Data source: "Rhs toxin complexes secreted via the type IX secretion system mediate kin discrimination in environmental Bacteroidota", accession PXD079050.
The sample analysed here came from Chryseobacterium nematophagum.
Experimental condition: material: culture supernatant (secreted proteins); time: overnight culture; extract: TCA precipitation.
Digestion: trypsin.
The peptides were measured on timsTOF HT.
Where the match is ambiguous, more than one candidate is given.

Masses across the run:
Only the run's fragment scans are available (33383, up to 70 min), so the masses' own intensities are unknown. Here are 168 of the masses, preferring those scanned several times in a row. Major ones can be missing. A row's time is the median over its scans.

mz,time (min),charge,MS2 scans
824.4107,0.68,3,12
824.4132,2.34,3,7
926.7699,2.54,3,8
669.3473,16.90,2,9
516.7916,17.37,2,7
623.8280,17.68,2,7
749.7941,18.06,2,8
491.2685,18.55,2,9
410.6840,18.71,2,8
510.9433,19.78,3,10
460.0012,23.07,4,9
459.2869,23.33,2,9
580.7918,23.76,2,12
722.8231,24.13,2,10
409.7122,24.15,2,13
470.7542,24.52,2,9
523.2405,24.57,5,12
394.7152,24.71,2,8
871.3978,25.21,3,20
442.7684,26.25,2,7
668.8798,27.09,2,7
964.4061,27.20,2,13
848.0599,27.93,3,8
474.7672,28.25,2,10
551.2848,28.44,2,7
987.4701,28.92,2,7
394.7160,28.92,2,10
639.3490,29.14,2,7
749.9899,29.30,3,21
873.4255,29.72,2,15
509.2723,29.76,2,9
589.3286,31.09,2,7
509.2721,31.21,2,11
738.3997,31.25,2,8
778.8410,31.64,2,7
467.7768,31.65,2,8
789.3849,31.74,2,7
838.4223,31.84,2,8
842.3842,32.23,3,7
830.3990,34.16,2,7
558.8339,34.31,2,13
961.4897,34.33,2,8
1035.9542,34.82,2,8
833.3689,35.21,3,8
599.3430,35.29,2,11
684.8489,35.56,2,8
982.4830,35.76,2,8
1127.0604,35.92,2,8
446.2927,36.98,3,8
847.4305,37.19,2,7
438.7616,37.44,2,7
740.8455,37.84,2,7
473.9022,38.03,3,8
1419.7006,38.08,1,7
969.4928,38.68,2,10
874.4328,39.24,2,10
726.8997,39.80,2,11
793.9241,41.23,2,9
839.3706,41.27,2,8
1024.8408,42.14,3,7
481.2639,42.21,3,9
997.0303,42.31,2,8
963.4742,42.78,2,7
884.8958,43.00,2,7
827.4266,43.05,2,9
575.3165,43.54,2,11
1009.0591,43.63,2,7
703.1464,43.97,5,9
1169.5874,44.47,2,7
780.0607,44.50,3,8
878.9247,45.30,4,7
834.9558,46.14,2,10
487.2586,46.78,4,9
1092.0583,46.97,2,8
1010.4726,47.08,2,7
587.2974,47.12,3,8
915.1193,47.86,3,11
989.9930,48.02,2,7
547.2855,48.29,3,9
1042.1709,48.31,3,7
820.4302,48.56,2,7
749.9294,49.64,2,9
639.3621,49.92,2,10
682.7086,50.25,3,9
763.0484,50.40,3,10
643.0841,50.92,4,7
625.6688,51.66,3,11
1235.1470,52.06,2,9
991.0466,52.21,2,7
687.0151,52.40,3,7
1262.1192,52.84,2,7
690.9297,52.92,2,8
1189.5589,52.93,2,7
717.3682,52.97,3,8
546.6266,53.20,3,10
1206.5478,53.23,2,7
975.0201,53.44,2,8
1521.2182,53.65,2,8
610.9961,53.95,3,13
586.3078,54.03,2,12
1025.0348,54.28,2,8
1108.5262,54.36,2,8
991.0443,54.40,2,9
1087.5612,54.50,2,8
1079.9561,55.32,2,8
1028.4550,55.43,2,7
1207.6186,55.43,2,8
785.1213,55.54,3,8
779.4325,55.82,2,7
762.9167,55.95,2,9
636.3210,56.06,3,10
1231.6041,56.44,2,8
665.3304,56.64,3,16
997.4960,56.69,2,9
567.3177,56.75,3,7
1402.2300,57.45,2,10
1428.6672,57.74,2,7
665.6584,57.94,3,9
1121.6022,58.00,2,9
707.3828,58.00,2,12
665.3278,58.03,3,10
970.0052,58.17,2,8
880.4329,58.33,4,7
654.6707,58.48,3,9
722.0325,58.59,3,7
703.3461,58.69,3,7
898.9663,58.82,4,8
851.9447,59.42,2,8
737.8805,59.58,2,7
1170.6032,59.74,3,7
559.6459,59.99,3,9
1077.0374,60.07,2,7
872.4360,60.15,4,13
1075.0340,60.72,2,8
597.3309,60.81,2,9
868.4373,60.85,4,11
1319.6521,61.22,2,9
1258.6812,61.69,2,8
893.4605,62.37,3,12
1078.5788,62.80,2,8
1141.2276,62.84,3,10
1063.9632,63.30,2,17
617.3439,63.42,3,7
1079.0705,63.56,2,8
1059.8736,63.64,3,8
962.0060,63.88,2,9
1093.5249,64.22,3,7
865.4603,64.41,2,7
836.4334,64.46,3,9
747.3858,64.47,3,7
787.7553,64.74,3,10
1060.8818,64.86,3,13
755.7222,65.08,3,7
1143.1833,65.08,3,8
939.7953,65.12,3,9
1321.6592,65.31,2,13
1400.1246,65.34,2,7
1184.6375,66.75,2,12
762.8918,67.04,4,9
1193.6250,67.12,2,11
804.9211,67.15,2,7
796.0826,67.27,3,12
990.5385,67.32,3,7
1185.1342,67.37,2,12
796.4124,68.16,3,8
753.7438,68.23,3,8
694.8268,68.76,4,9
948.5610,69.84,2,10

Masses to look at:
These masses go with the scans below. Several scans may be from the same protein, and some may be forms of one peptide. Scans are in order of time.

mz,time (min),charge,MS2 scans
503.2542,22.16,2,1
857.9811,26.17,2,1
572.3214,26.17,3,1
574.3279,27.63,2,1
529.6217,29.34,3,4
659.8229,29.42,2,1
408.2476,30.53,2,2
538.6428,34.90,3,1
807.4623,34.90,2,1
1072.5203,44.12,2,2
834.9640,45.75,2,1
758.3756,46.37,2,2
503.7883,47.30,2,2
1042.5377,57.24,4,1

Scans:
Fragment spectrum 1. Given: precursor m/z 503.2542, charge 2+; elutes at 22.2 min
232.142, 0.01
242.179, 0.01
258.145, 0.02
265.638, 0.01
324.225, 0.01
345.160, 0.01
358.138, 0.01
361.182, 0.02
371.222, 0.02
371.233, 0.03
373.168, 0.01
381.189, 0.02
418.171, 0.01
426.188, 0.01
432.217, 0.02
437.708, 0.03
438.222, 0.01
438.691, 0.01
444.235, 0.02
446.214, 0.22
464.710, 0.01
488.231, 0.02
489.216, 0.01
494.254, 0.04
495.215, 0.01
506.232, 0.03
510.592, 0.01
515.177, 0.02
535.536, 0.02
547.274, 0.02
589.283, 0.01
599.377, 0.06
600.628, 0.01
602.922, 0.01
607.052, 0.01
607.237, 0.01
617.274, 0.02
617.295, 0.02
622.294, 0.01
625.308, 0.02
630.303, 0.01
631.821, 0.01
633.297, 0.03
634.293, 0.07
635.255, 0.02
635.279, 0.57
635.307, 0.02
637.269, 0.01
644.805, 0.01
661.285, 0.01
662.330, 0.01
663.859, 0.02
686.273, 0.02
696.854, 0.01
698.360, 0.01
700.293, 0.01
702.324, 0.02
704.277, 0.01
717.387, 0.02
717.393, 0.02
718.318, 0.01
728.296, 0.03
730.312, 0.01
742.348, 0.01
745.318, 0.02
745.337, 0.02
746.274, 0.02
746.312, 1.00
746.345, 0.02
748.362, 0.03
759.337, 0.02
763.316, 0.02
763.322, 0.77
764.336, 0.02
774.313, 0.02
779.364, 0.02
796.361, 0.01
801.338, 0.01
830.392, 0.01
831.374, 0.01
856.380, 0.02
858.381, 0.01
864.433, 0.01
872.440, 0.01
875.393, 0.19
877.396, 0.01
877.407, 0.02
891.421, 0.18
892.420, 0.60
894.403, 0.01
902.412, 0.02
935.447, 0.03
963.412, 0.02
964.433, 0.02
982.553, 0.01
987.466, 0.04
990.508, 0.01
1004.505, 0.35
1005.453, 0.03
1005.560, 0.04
Annotated peaks: -
Interpretation: unassigned

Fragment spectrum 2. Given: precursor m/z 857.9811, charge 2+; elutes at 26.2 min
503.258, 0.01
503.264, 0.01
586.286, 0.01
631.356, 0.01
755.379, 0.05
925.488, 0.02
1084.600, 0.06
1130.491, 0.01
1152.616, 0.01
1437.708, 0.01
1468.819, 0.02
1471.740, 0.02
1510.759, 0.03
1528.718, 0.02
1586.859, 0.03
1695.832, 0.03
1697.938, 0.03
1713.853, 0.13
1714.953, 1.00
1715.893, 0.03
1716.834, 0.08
Annotated peaks: 1084.60: y(9); 1468.82: y(13); 503.26: b(5); 631.36: b(6); 1714.95: precursor
Interpretation: FVANAKPEVVEVERK (low, 60%)
Source protein: Valine--tRNA ligase (valS, A0A3M7L923), if the peptide is right

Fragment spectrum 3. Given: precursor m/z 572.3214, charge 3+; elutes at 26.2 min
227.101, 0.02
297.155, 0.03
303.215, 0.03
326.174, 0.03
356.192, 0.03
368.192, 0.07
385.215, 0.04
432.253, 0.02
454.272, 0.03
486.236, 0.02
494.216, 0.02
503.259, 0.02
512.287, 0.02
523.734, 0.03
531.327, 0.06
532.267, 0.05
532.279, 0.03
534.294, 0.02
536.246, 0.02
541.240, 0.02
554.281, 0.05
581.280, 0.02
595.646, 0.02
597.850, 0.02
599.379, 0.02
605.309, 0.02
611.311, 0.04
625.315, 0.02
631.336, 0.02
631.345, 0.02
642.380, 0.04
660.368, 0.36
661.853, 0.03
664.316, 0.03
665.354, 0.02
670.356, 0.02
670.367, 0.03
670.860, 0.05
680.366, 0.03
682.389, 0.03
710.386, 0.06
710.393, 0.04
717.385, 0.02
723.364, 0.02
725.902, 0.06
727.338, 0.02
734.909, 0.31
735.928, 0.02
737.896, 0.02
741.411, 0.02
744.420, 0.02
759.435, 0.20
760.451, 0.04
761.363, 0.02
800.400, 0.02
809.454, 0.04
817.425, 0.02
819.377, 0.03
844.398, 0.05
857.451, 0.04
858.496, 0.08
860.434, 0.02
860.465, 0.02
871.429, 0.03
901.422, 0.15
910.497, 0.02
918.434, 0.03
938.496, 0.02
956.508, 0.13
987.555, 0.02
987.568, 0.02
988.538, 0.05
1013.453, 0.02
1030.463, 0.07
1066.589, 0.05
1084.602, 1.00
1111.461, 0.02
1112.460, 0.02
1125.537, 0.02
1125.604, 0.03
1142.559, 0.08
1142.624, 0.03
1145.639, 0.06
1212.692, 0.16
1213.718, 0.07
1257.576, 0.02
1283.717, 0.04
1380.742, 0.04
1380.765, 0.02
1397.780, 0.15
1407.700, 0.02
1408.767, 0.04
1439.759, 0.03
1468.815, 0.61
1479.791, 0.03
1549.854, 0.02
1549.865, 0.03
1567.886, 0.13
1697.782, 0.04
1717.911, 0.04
Annotated peaks: 303.22: y(2); 432.25: y(3); 531.33: y(4); 660.37: y(5); 759.44: y(6); 858.50: y(7); 987.56: y(8); 1084.60: y(9); 1212.69: y(10); 642.38: y(11)^2+; 1397.78: y(12); 1468.82: y(13); 734.91: y(13)^2+; 1567.89: y(14); 503.26: b(5); 631.35: b(6); 857.45: b(8); 956.51: b(9); 1283.72: b(12); 741.41: y(6)-H2O; 1066.59: y(9)-H2O; 534.29: y(9)-NH3^2+; 597.85: y(10)-H2O^2+; 1380.74: y(12)-NH3; 725.90: y(13)-H2O^2+; 1549.87: y(14)-H2O; 486.24: b(5)-NH3; 710.39: b(7)-H2O; 356.19: b(7)-NH3^2+; 938.50: b(9)-H2O; 227.10: int PE; 326.17: int PEV; 554.28: int PEVVE
Interpretation: FVANAKPEVVEVERK (high, 99%)
Source protein: Valine--tRNA ligase (valS, A0A3M7L923)

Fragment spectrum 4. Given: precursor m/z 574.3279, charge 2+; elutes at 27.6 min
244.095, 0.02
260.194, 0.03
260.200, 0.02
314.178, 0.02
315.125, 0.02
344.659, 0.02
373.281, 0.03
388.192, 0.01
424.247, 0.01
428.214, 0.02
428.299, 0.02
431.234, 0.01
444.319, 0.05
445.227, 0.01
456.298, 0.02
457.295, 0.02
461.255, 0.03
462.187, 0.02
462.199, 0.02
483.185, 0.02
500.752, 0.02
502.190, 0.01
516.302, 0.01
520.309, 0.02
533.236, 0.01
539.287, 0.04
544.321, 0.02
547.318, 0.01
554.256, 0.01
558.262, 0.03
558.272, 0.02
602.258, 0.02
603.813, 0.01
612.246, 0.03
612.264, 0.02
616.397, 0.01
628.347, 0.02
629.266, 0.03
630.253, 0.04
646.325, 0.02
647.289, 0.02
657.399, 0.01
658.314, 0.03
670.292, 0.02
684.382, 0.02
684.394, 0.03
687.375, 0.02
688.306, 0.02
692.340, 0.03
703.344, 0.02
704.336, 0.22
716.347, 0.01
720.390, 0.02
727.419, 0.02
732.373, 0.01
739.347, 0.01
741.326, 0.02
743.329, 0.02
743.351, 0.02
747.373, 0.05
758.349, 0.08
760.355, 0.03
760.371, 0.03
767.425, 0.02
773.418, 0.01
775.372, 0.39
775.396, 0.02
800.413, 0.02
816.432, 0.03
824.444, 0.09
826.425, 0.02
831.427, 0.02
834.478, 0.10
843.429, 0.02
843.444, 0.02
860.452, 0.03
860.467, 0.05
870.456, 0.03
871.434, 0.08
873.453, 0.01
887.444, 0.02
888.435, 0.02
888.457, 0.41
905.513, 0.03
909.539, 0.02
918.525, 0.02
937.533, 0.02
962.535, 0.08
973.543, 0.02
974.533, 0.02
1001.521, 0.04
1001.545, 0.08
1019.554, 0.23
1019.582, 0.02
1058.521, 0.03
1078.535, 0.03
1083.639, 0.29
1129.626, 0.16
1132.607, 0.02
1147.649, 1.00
Annotated peaks: 260.19: y(2); 373.28: y(3); 444.32: y(4); 834.48: y(7); 905.51: y(8); 962.54: y(9); 1019.55: y(10); 314.18: b(4); 461.26: b(5); 704.34: b(7); 775.37: b(8); 388.19: b(8)^2+; 888.46: b(9); 1001.55: b(10); 558.27: b(6)-NH3; 758.35: b(8)-NH3; 870.46: b(9)-H2O; 871.43: b(9)-NH3; 860.47: a(9); 973.54: a(10); 1147.65: precursor; 428.21: int NEAI; 462.20: int AFNE
Interpretation: KGGAFNEAIIK (high, 99%)
Source protein: Valine--tRNA ligase (valS, A0A3M7L923)

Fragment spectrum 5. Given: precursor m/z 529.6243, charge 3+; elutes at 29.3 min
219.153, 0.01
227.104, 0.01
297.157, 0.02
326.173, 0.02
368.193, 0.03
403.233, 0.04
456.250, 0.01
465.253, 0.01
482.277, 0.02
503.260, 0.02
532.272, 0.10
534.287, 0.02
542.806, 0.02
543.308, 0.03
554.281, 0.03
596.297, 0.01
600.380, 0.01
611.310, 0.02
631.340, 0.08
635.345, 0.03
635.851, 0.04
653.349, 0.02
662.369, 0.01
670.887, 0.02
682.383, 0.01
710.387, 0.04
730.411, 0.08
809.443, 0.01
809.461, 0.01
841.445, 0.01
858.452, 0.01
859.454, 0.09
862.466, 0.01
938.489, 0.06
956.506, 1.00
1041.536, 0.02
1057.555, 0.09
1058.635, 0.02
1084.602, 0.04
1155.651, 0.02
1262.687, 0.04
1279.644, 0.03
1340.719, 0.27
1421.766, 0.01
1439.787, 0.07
Compared with scan 3, the neutral mass is about 128.09 Da lighter. The peaks in common include scan 3's b(5) and b(9). Shifted by that mass: that scan's y(4) to 403.23 (y(3) here), y(5) to 532.27 (y(4) here), y(6) to 631.34 (y(5) here), y(7) to 730.41 (y(6) here), y(8) to 859.45 (y(7) here).
Annotated peaks: 403.23: y(3); 532.27: y(4); 631.34: y(5); 730.41: y(6); 859.45: y(7); 1084.60: y(9); 542.81: y(9)^2+; 1155.65: y(10); 635.35: y(11)^2+; 1340.72: y(12); 1439.79: y(13); 503.26: b(5); 956.51: b(9); 841.45: y(7)-H2O; 938.49: y(8)-H2O; 534.29: y(9)-NH3^2+; 1421.77: y(13)-H2O; 219.15: a(2); 227.10: int PE; 326.17: int PEV; 554.28: int PEVVE; 653.35: int PEVVEV; 635.85: y(11)^2+ M+1
Interpretation: FVANAKPEVVEVER (high, 99%)
Source protein: Valine--tRNA ligase (valS, A0A3M7L923)

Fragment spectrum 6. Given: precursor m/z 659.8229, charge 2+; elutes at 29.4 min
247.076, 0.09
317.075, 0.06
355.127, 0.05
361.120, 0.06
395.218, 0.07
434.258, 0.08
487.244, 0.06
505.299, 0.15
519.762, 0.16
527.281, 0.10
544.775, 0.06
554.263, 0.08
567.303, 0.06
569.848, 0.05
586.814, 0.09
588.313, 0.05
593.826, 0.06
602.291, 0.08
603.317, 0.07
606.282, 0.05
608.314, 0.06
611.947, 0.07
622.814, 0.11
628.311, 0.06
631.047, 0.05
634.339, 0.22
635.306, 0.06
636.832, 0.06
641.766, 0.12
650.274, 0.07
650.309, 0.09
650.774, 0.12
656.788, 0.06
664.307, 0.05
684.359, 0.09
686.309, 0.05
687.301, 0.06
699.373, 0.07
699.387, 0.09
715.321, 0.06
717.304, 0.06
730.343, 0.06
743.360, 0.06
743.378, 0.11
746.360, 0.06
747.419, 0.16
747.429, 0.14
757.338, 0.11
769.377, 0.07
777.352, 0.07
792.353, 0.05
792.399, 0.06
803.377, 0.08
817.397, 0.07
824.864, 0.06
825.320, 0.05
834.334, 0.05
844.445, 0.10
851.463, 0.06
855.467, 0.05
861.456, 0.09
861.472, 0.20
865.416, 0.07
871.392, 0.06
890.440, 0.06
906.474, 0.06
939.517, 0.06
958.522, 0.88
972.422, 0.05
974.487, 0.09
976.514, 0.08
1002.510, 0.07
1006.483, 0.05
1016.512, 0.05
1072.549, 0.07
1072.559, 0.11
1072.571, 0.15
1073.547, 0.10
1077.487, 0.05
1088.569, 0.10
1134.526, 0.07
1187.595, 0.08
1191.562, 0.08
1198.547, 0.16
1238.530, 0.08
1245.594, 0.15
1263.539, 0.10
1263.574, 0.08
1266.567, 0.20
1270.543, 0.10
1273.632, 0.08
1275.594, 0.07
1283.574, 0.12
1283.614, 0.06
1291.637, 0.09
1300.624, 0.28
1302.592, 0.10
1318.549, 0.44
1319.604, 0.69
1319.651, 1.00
Annotated peaks: 434.26: y(4); 505.30: y(5); 634.34: y(6); 747.43: y(7); 861.47: y(8); 958.52: y(9); 1072.56: y(10); 1187.60: y(11); 247.08: b(2); 361.12: b(3); 972.42: b(9); 844.45: y(8)-NH3
Interpretation: MDNPNLEASSLK (high, 99%)
Source protein: Valine--tRNA ligase (valS, A0A3M7L923)

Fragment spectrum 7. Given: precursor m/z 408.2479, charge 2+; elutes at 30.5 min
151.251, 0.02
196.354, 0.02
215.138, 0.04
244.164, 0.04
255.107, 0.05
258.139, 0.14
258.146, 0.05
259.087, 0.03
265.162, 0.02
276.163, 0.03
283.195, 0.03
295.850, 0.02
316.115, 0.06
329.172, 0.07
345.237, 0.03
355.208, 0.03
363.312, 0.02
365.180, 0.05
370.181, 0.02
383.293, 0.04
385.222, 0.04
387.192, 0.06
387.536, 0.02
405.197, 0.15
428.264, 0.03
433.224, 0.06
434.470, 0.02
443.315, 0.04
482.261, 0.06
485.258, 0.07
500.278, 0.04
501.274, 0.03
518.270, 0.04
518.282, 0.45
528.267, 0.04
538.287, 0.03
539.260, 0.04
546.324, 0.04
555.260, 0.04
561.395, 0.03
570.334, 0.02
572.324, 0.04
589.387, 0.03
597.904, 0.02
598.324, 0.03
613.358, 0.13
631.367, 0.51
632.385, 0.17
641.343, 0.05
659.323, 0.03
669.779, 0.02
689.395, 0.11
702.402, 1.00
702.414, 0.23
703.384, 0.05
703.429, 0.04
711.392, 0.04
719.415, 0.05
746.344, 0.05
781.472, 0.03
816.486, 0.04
Annotated peaks: 405.20: y(3); 518.28: y(4); 631.37: y(5); 702.40: y(6); 258.15: y(2)-H2O; 387.19: y(3)-H2O; 500.28: y(4)-H2O; 613.36: y(5)-H2O; 485.26: int ILEE
Interpretation: IAILEEK (fairly high, 95%)
Source protein: Valine--tRNA ligase (valS, A0A3M7L923)

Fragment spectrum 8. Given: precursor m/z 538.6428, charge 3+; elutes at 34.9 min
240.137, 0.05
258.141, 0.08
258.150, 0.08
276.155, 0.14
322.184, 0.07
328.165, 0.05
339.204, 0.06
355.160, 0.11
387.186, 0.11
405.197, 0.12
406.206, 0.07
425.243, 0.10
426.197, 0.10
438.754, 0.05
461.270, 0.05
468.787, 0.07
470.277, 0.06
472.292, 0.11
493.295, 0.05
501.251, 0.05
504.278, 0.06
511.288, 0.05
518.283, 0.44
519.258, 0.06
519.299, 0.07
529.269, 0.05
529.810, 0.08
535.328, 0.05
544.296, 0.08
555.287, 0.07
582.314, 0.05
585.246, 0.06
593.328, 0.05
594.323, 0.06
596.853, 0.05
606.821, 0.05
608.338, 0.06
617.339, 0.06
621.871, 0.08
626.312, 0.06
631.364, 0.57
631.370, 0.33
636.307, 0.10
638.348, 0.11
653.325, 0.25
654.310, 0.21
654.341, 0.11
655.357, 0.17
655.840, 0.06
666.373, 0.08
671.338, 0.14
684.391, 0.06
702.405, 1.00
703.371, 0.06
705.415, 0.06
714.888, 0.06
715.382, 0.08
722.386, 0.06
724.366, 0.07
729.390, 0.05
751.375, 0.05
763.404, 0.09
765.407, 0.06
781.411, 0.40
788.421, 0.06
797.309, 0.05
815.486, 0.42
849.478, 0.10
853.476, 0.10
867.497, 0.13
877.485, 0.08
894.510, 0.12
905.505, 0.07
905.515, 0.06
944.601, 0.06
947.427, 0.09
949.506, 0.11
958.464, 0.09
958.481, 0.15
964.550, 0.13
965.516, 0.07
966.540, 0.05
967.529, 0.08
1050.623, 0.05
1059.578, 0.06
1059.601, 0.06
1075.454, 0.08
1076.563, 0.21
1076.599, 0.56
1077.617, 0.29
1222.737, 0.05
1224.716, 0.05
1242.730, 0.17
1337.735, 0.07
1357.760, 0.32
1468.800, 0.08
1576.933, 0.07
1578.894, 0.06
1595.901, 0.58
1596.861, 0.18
Relative to scan 7, the neutral mass is about 798.43 Da heavier. Recurring here: scan 7's y(3), y(4), y(5) and y(6).
Annotated peaks: 276.16: y(2); 405.20: y(3); 518.28: y(4); 631.36: y(5); 702.41: y(6); 815.49: y(7); 472.29: y(8)^2+; 529.81: y(9)^2+; 1242.73: y(11); 621.87: y(11)^2+; 1357.76: y(12); 671.34: b(6); 258.14: y(2)-H2O; 387.19: y(3)-H2O; 501.25: y(4)-NH3; 684.39: y(6)-H2O; 1224.72: y(11)-H2O; 240.14: b(2)-NH3; 355.16: b(3)-NH3; 426.20: b(4)-NH3; 653.33: b(6)-H2O; 654.31: b(6)-NH3; 781.41: b(7)-H2O; 894.51: b(8)-H2O; 596.85: b(11)-NH3^2+
Interpretation: QKDALDKIAILEEK (high, 99%)
Source protein: Valine--tRNA ligase (valS, A0A3M7L923)

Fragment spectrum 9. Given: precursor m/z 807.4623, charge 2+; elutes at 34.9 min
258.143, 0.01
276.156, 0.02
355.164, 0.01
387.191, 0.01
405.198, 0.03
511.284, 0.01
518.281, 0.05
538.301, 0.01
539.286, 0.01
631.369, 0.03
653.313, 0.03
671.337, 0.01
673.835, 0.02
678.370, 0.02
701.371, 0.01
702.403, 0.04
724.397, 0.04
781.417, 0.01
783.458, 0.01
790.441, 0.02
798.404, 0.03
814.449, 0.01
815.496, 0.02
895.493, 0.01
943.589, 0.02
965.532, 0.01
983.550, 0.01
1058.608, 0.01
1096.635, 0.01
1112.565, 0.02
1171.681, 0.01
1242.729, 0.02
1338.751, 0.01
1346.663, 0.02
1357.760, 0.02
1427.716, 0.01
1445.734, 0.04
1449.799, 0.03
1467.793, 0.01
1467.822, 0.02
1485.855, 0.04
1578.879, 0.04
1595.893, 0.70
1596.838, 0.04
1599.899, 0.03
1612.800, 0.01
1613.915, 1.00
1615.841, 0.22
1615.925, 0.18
The same neutral mass as scan 8, at another charge and at about the same time. Recurring here: scan 8's y(2), y(3), y(4), y(5), y(6), y(7), y(11) and y(12).
Annotated peaks: 276.16: y(2); 405.20: y(3); 518.28: y(4); 631.37: y(5); 702.40: y(6); 815.50: y(7); 943.59: y(8); 1058.61: y(9); 1171.68: y(10); 1242.73: y(11); 1357.76: y(12); 1485.86: y(13); 671.34: b(6); 983.55: b(9); 1096.64: b(10); 1338.75: b(12); 1467.79: b(13); 258.14: y(2)-H2O; 387.19: y(3)-H2O; 1467.82: y(13)-H2O; 355.16: b(3)-NH3; 538.30: b(5)-H2O; 539.29: b(5)-NH3; 781.42: b(7)-H2O; 895.49: b(8)-NH3; 965.53: b(9)-H2O; 1449.80: b(13)-H2O; 1613.92: precursor
Interpretation: QKDALDKIAILEEK (high, 99%)
Source protein: Valine--tRNA ligase (valS, A0A3M7L923)

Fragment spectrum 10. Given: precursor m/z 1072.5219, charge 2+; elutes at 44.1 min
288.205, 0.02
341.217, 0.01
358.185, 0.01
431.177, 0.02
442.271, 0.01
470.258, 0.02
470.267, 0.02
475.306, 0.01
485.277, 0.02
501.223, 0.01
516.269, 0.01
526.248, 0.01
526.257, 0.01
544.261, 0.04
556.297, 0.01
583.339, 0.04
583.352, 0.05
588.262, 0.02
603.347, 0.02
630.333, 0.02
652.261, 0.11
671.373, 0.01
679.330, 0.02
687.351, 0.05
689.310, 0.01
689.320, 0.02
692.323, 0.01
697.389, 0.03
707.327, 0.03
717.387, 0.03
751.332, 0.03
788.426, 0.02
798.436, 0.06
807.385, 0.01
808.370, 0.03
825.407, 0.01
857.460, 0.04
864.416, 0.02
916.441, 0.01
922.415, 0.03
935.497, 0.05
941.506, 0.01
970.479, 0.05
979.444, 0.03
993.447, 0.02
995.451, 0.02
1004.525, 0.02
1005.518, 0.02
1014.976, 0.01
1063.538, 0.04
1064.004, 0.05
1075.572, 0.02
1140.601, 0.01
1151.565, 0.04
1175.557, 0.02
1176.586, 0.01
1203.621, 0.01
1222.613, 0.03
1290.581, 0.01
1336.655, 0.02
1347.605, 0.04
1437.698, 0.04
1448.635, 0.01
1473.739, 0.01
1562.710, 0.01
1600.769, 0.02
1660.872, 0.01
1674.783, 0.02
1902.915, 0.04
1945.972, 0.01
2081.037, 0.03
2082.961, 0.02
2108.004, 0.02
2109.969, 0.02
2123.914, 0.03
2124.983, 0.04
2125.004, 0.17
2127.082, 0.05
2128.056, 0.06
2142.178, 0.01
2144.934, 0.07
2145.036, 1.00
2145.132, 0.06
Annotated peaks: 288.21: y(2); 603.35: y(5); 717.39: y(6); 788.43: y(7); 935.50: y(8); 1151.57: y(10); 1222.61: y(11); 1336.66: y(12); 1437.70: y(13); 1600.77: y(14); 431.18: b(4); 544.26: b(5); 707.33: b(6); 808.37: b(7); 922.42: b(8); 993.45: b(9); 526.25: b(5)-H2O; 689.31: b(6)-H2O; 516.27: a(5); 679.33: a(6); 1064.00: precursor-NH3^2+
Interpretation: ETAEIYTNASEFANESVIR (high, 99%)
Source protein: Valine--tRNA ligase (valS, A0A3M7L923)
Probably mixed in: IEAGVINTGDPVDIVGM(ox)GDEK, 2+, precursor 1073.02. Ions: 470.26: b(5); 652.26: y(6); 697.39: b(7); 751.33: y(7); 798.44: b(8); 864.42: y(8); 970.48: b(10); 979.44: y(9); 1175.56: y(11); 1290.58: y(12); 1347.61: y(13); 1562.71: y(15); 1902.92: y(19)

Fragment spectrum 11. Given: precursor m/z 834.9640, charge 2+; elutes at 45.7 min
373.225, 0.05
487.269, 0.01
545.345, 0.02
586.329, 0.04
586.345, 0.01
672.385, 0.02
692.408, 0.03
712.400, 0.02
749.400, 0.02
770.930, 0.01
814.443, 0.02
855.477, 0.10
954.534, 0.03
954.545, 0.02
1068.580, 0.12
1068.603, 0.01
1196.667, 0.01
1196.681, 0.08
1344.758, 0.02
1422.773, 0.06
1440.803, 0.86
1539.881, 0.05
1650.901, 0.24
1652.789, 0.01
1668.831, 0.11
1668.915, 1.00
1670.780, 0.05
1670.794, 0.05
Annotated peaks: 545.35: y(5); 692.41: y(6); 855.48: y(7); 954.55: y(8); 1068.58: y(9); 1196.68: y(10); 672.39: y(11)^2+; 1440.80: y(12); 1539.88: y(13); 814.44: b(7); 1422.77: y(12)-H2O; 712.40: y(12)-NH3^2+; 1668.92: precursor; 373.23: int PFK; 487.27: int PFKN; 749.40: int PFKNVY
Interpretation: EVPFKNVYFTGIVR (high, 99%)
Source protein: Valine--tRNA ligase (valS, A0A3M7L923)

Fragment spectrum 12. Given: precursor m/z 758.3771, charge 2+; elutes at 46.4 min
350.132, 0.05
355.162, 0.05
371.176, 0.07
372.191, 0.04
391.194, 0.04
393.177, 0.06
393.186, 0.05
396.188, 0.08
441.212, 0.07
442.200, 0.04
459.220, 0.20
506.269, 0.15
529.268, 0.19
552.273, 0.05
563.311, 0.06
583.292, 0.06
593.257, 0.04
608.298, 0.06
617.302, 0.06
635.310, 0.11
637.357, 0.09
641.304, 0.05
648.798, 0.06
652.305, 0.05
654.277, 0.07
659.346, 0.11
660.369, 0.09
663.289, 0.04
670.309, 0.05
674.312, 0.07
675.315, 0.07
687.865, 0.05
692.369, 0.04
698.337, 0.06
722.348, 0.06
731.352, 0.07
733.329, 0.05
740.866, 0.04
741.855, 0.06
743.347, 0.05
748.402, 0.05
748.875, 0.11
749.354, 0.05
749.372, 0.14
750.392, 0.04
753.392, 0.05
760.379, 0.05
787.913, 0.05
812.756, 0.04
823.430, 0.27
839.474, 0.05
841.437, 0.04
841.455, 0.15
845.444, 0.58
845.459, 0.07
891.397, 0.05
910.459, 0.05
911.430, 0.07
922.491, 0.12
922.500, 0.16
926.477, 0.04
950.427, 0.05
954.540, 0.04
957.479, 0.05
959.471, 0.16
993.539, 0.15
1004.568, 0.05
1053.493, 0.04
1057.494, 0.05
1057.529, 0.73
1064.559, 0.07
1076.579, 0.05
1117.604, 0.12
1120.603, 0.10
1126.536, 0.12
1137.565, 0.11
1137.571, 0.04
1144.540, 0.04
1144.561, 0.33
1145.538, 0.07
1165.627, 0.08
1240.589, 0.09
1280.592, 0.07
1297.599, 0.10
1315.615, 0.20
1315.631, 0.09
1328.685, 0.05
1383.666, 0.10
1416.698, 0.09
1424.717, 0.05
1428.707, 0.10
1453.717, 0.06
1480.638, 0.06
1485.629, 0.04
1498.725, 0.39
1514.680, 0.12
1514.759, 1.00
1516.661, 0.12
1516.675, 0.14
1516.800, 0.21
Annotated peaks: 393.18: y(3); 506.27: y(4); 635.31: y(5); 748.40: y(6); 845.44: y(7); 1057.53: y(9); 529.27: y(9)^2+; 1144.56: y(10); 1315.62: y(12); 1428.71: y(13); 372.19: b(4); 459.22: b(5); 617.30: y(5)-H2O; 731.35: y(6)-NH3; 1126.54: y(10)-H2O; 1240.59: y(11)-H2O; 1297.60: y(12)-H2O; 355.16: b(4)-NH3; 441.21: b(5)-H2O; 442.20: b(5)-NH3; 654.28: b(7)-NH3; 749.37: precursor-H2O^2+
Interpretation: SLGNSPDPLELMDK (high, 99%)
Source protein: Valine--tRNA ligase (valS, A0A3M7L923)

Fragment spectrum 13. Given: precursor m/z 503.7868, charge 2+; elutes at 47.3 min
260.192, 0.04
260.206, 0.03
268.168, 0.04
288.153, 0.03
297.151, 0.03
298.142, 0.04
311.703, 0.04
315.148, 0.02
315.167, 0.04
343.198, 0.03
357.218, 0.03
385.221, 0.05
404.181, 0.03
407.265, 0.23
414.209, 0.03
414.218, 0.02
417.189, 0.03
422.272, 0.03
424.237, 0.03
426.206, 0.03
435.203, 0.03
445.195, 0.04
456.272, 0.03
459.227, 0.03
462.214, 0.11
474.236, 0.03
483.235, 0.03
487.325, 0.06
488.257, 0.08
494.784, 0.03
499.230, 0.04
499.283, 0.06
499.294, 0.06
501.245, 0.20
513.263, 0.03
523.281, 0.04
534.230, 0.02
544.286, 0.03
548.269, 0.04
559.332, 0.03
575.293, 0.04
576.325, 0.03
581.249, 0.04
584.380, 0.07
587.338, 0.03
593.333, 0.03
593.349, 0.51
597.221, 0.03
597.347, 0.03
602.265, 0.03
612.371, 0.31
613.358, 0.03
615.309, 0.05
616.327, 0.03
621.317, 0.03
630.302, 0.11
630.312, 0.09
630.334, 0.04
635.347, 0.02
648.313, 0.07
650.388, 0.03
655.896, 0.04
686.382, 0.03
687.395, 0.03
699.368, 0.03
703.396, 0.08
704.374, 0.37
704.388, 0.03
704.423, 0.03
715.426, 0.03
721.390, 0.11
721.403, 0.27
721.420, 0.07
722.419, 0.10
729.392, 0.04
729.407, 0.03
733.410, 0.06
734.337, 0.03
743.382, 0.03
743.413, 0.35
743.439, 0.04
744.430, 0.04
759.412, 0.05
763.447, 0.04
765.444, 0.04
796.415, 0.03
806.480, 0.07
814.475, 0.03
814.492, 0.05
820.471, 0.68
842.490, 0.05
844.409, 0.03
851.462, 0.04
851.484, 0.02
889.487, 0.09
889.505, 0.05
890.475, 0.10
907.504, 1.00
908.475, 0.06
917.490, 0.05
Annotated peaks: 407.27: y(3); 593.35: y(4); 721.40: y(5); 820.47: y(6); 907.50: y(7); 704.37: y(5)-NH3; 889.49: y(7)-H2O; 890.48: y(7)-NH3; 268.17: b(3)-H2O; 494.78: precursor-H2O^2+; 315.15: int QW; 315.17: int SVQ; 462.21: int QWF; 501.25: int SVQW
Interpretation: VSVQWFLK (fairly high, 90%)
Source protein: Valine--tRNA ligase (valS, A0A3M7L923)

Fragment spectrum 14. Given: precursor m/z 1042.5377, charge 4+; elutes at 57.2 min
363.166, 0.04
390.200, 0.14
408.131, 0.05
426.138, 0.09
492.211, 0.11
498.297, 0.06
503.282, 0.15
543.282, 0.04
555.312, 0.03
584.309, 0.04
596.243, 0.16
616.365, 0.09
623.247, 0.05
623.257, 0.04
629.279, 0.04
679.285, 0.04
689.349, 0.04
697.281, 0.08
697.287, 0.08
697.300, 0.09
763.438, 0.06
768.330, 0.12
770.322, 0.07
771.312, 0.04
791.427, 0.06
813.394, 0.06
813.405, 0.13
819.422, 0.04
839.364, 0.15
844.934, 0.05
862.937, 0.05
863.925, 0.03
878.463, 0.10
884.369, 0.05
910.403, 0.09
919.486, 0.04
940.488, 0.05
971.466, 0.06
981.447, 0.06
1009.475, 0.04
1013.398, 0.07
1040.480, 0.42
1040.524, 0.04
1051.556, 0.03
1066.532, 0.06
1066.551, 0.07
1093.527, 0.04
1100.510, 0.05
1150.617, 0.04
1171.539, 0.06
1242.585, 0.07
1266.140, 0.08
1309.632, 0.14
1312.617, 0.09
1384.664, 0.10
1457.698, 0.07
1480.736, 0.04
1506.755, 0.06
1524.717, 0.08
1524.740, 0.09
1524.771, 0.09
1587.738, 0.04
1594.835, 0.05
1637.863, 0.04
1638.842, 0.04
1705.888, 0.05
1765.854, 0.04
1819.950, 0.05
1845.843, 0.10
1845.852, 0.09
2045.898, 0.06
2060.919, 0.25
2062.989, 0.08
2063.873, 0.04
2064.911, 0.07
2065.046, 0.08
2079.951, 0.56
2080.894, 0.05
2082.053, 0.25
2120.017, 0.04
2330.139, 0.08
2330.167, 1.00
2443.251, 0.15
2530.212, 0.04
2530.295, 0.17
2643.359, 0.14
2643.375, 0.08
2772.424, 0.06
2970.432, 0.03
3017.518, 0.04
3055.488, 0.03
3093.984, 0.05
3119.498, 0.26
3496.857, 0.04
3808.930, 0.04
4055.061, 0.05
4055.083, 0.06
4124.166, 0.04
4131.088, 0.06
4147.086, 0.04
Annotated peaks: 2120.02: y(18); 2330.17: y(20); 2443.25: y(21); 2530.30: y(22); 2643.36: y(23); 2772.42: y(24); 1480.74: y(26)^2+; 3017.52: y(27); 3808.93: y(34); 543.28: b(5); 1051.56: b(9); 1150.62: b(10); 1524.77: b(14); 1637.86: b(15); 819.42: b(15)^2+; 862.94: b(16)^2+; 919.49: b(17)^2+; 689.35: b(13)-H2O^2+; 1506.76: b(14)-H2O; 1819.95: b(17)-H2O
Interpretation: TEKPSFTFLVGSTEISIPLSENLDLGEEKEKTEEELK (fairly high, 90%)
Source protein: Valine--tRNA ligase (valS, A0A3M7L923)

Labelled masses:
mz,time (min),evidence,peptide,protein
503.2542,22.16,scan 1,no label,-
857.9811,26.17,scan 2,FVANAKPEVVEVERK (uncertain),"valS, if the peptide is right"
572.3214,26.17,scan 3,FVANAKPEVVEVERK,valS
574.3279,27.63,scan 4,KGGAFNEAIIK,valS
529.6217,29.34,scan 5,FVANAKPEVVEVER,valS
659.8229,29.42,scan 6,MDNPNLEASSLK,valS
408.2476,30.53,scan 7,IAILEEK,valS
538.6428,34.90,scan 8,QKDALDKIAILEEK,valS
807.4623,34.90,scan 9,QKDALDKIAILEEK,valS
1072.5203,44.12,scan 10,ETAEIYTNASEFANESVIR,valS
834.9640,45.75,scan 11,EVPFKNVYFTGIVR,valS
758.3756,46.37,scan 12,SLGNSPDPLELMDK,valS
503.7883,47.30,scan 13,VSVQWFLK,valS
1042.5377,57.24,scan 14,TEKPSFTFLVGSTEISIPLSENLDLGEEKEKTEEELK,valS

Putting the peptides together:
- Scans 3, 4, 5, 6, 7, 8, 9, 10, 11, 12, 13 and 14: 11 peptides of Valine--tRNA ligase (valS, A0A3M7L923). These scans cover residues 354-361, 440-451, 515-528, 538-551, 717-727, 752-770, 784-820, 838-852 and 854-867 of its 871 residues. Scan 2 may belong here too.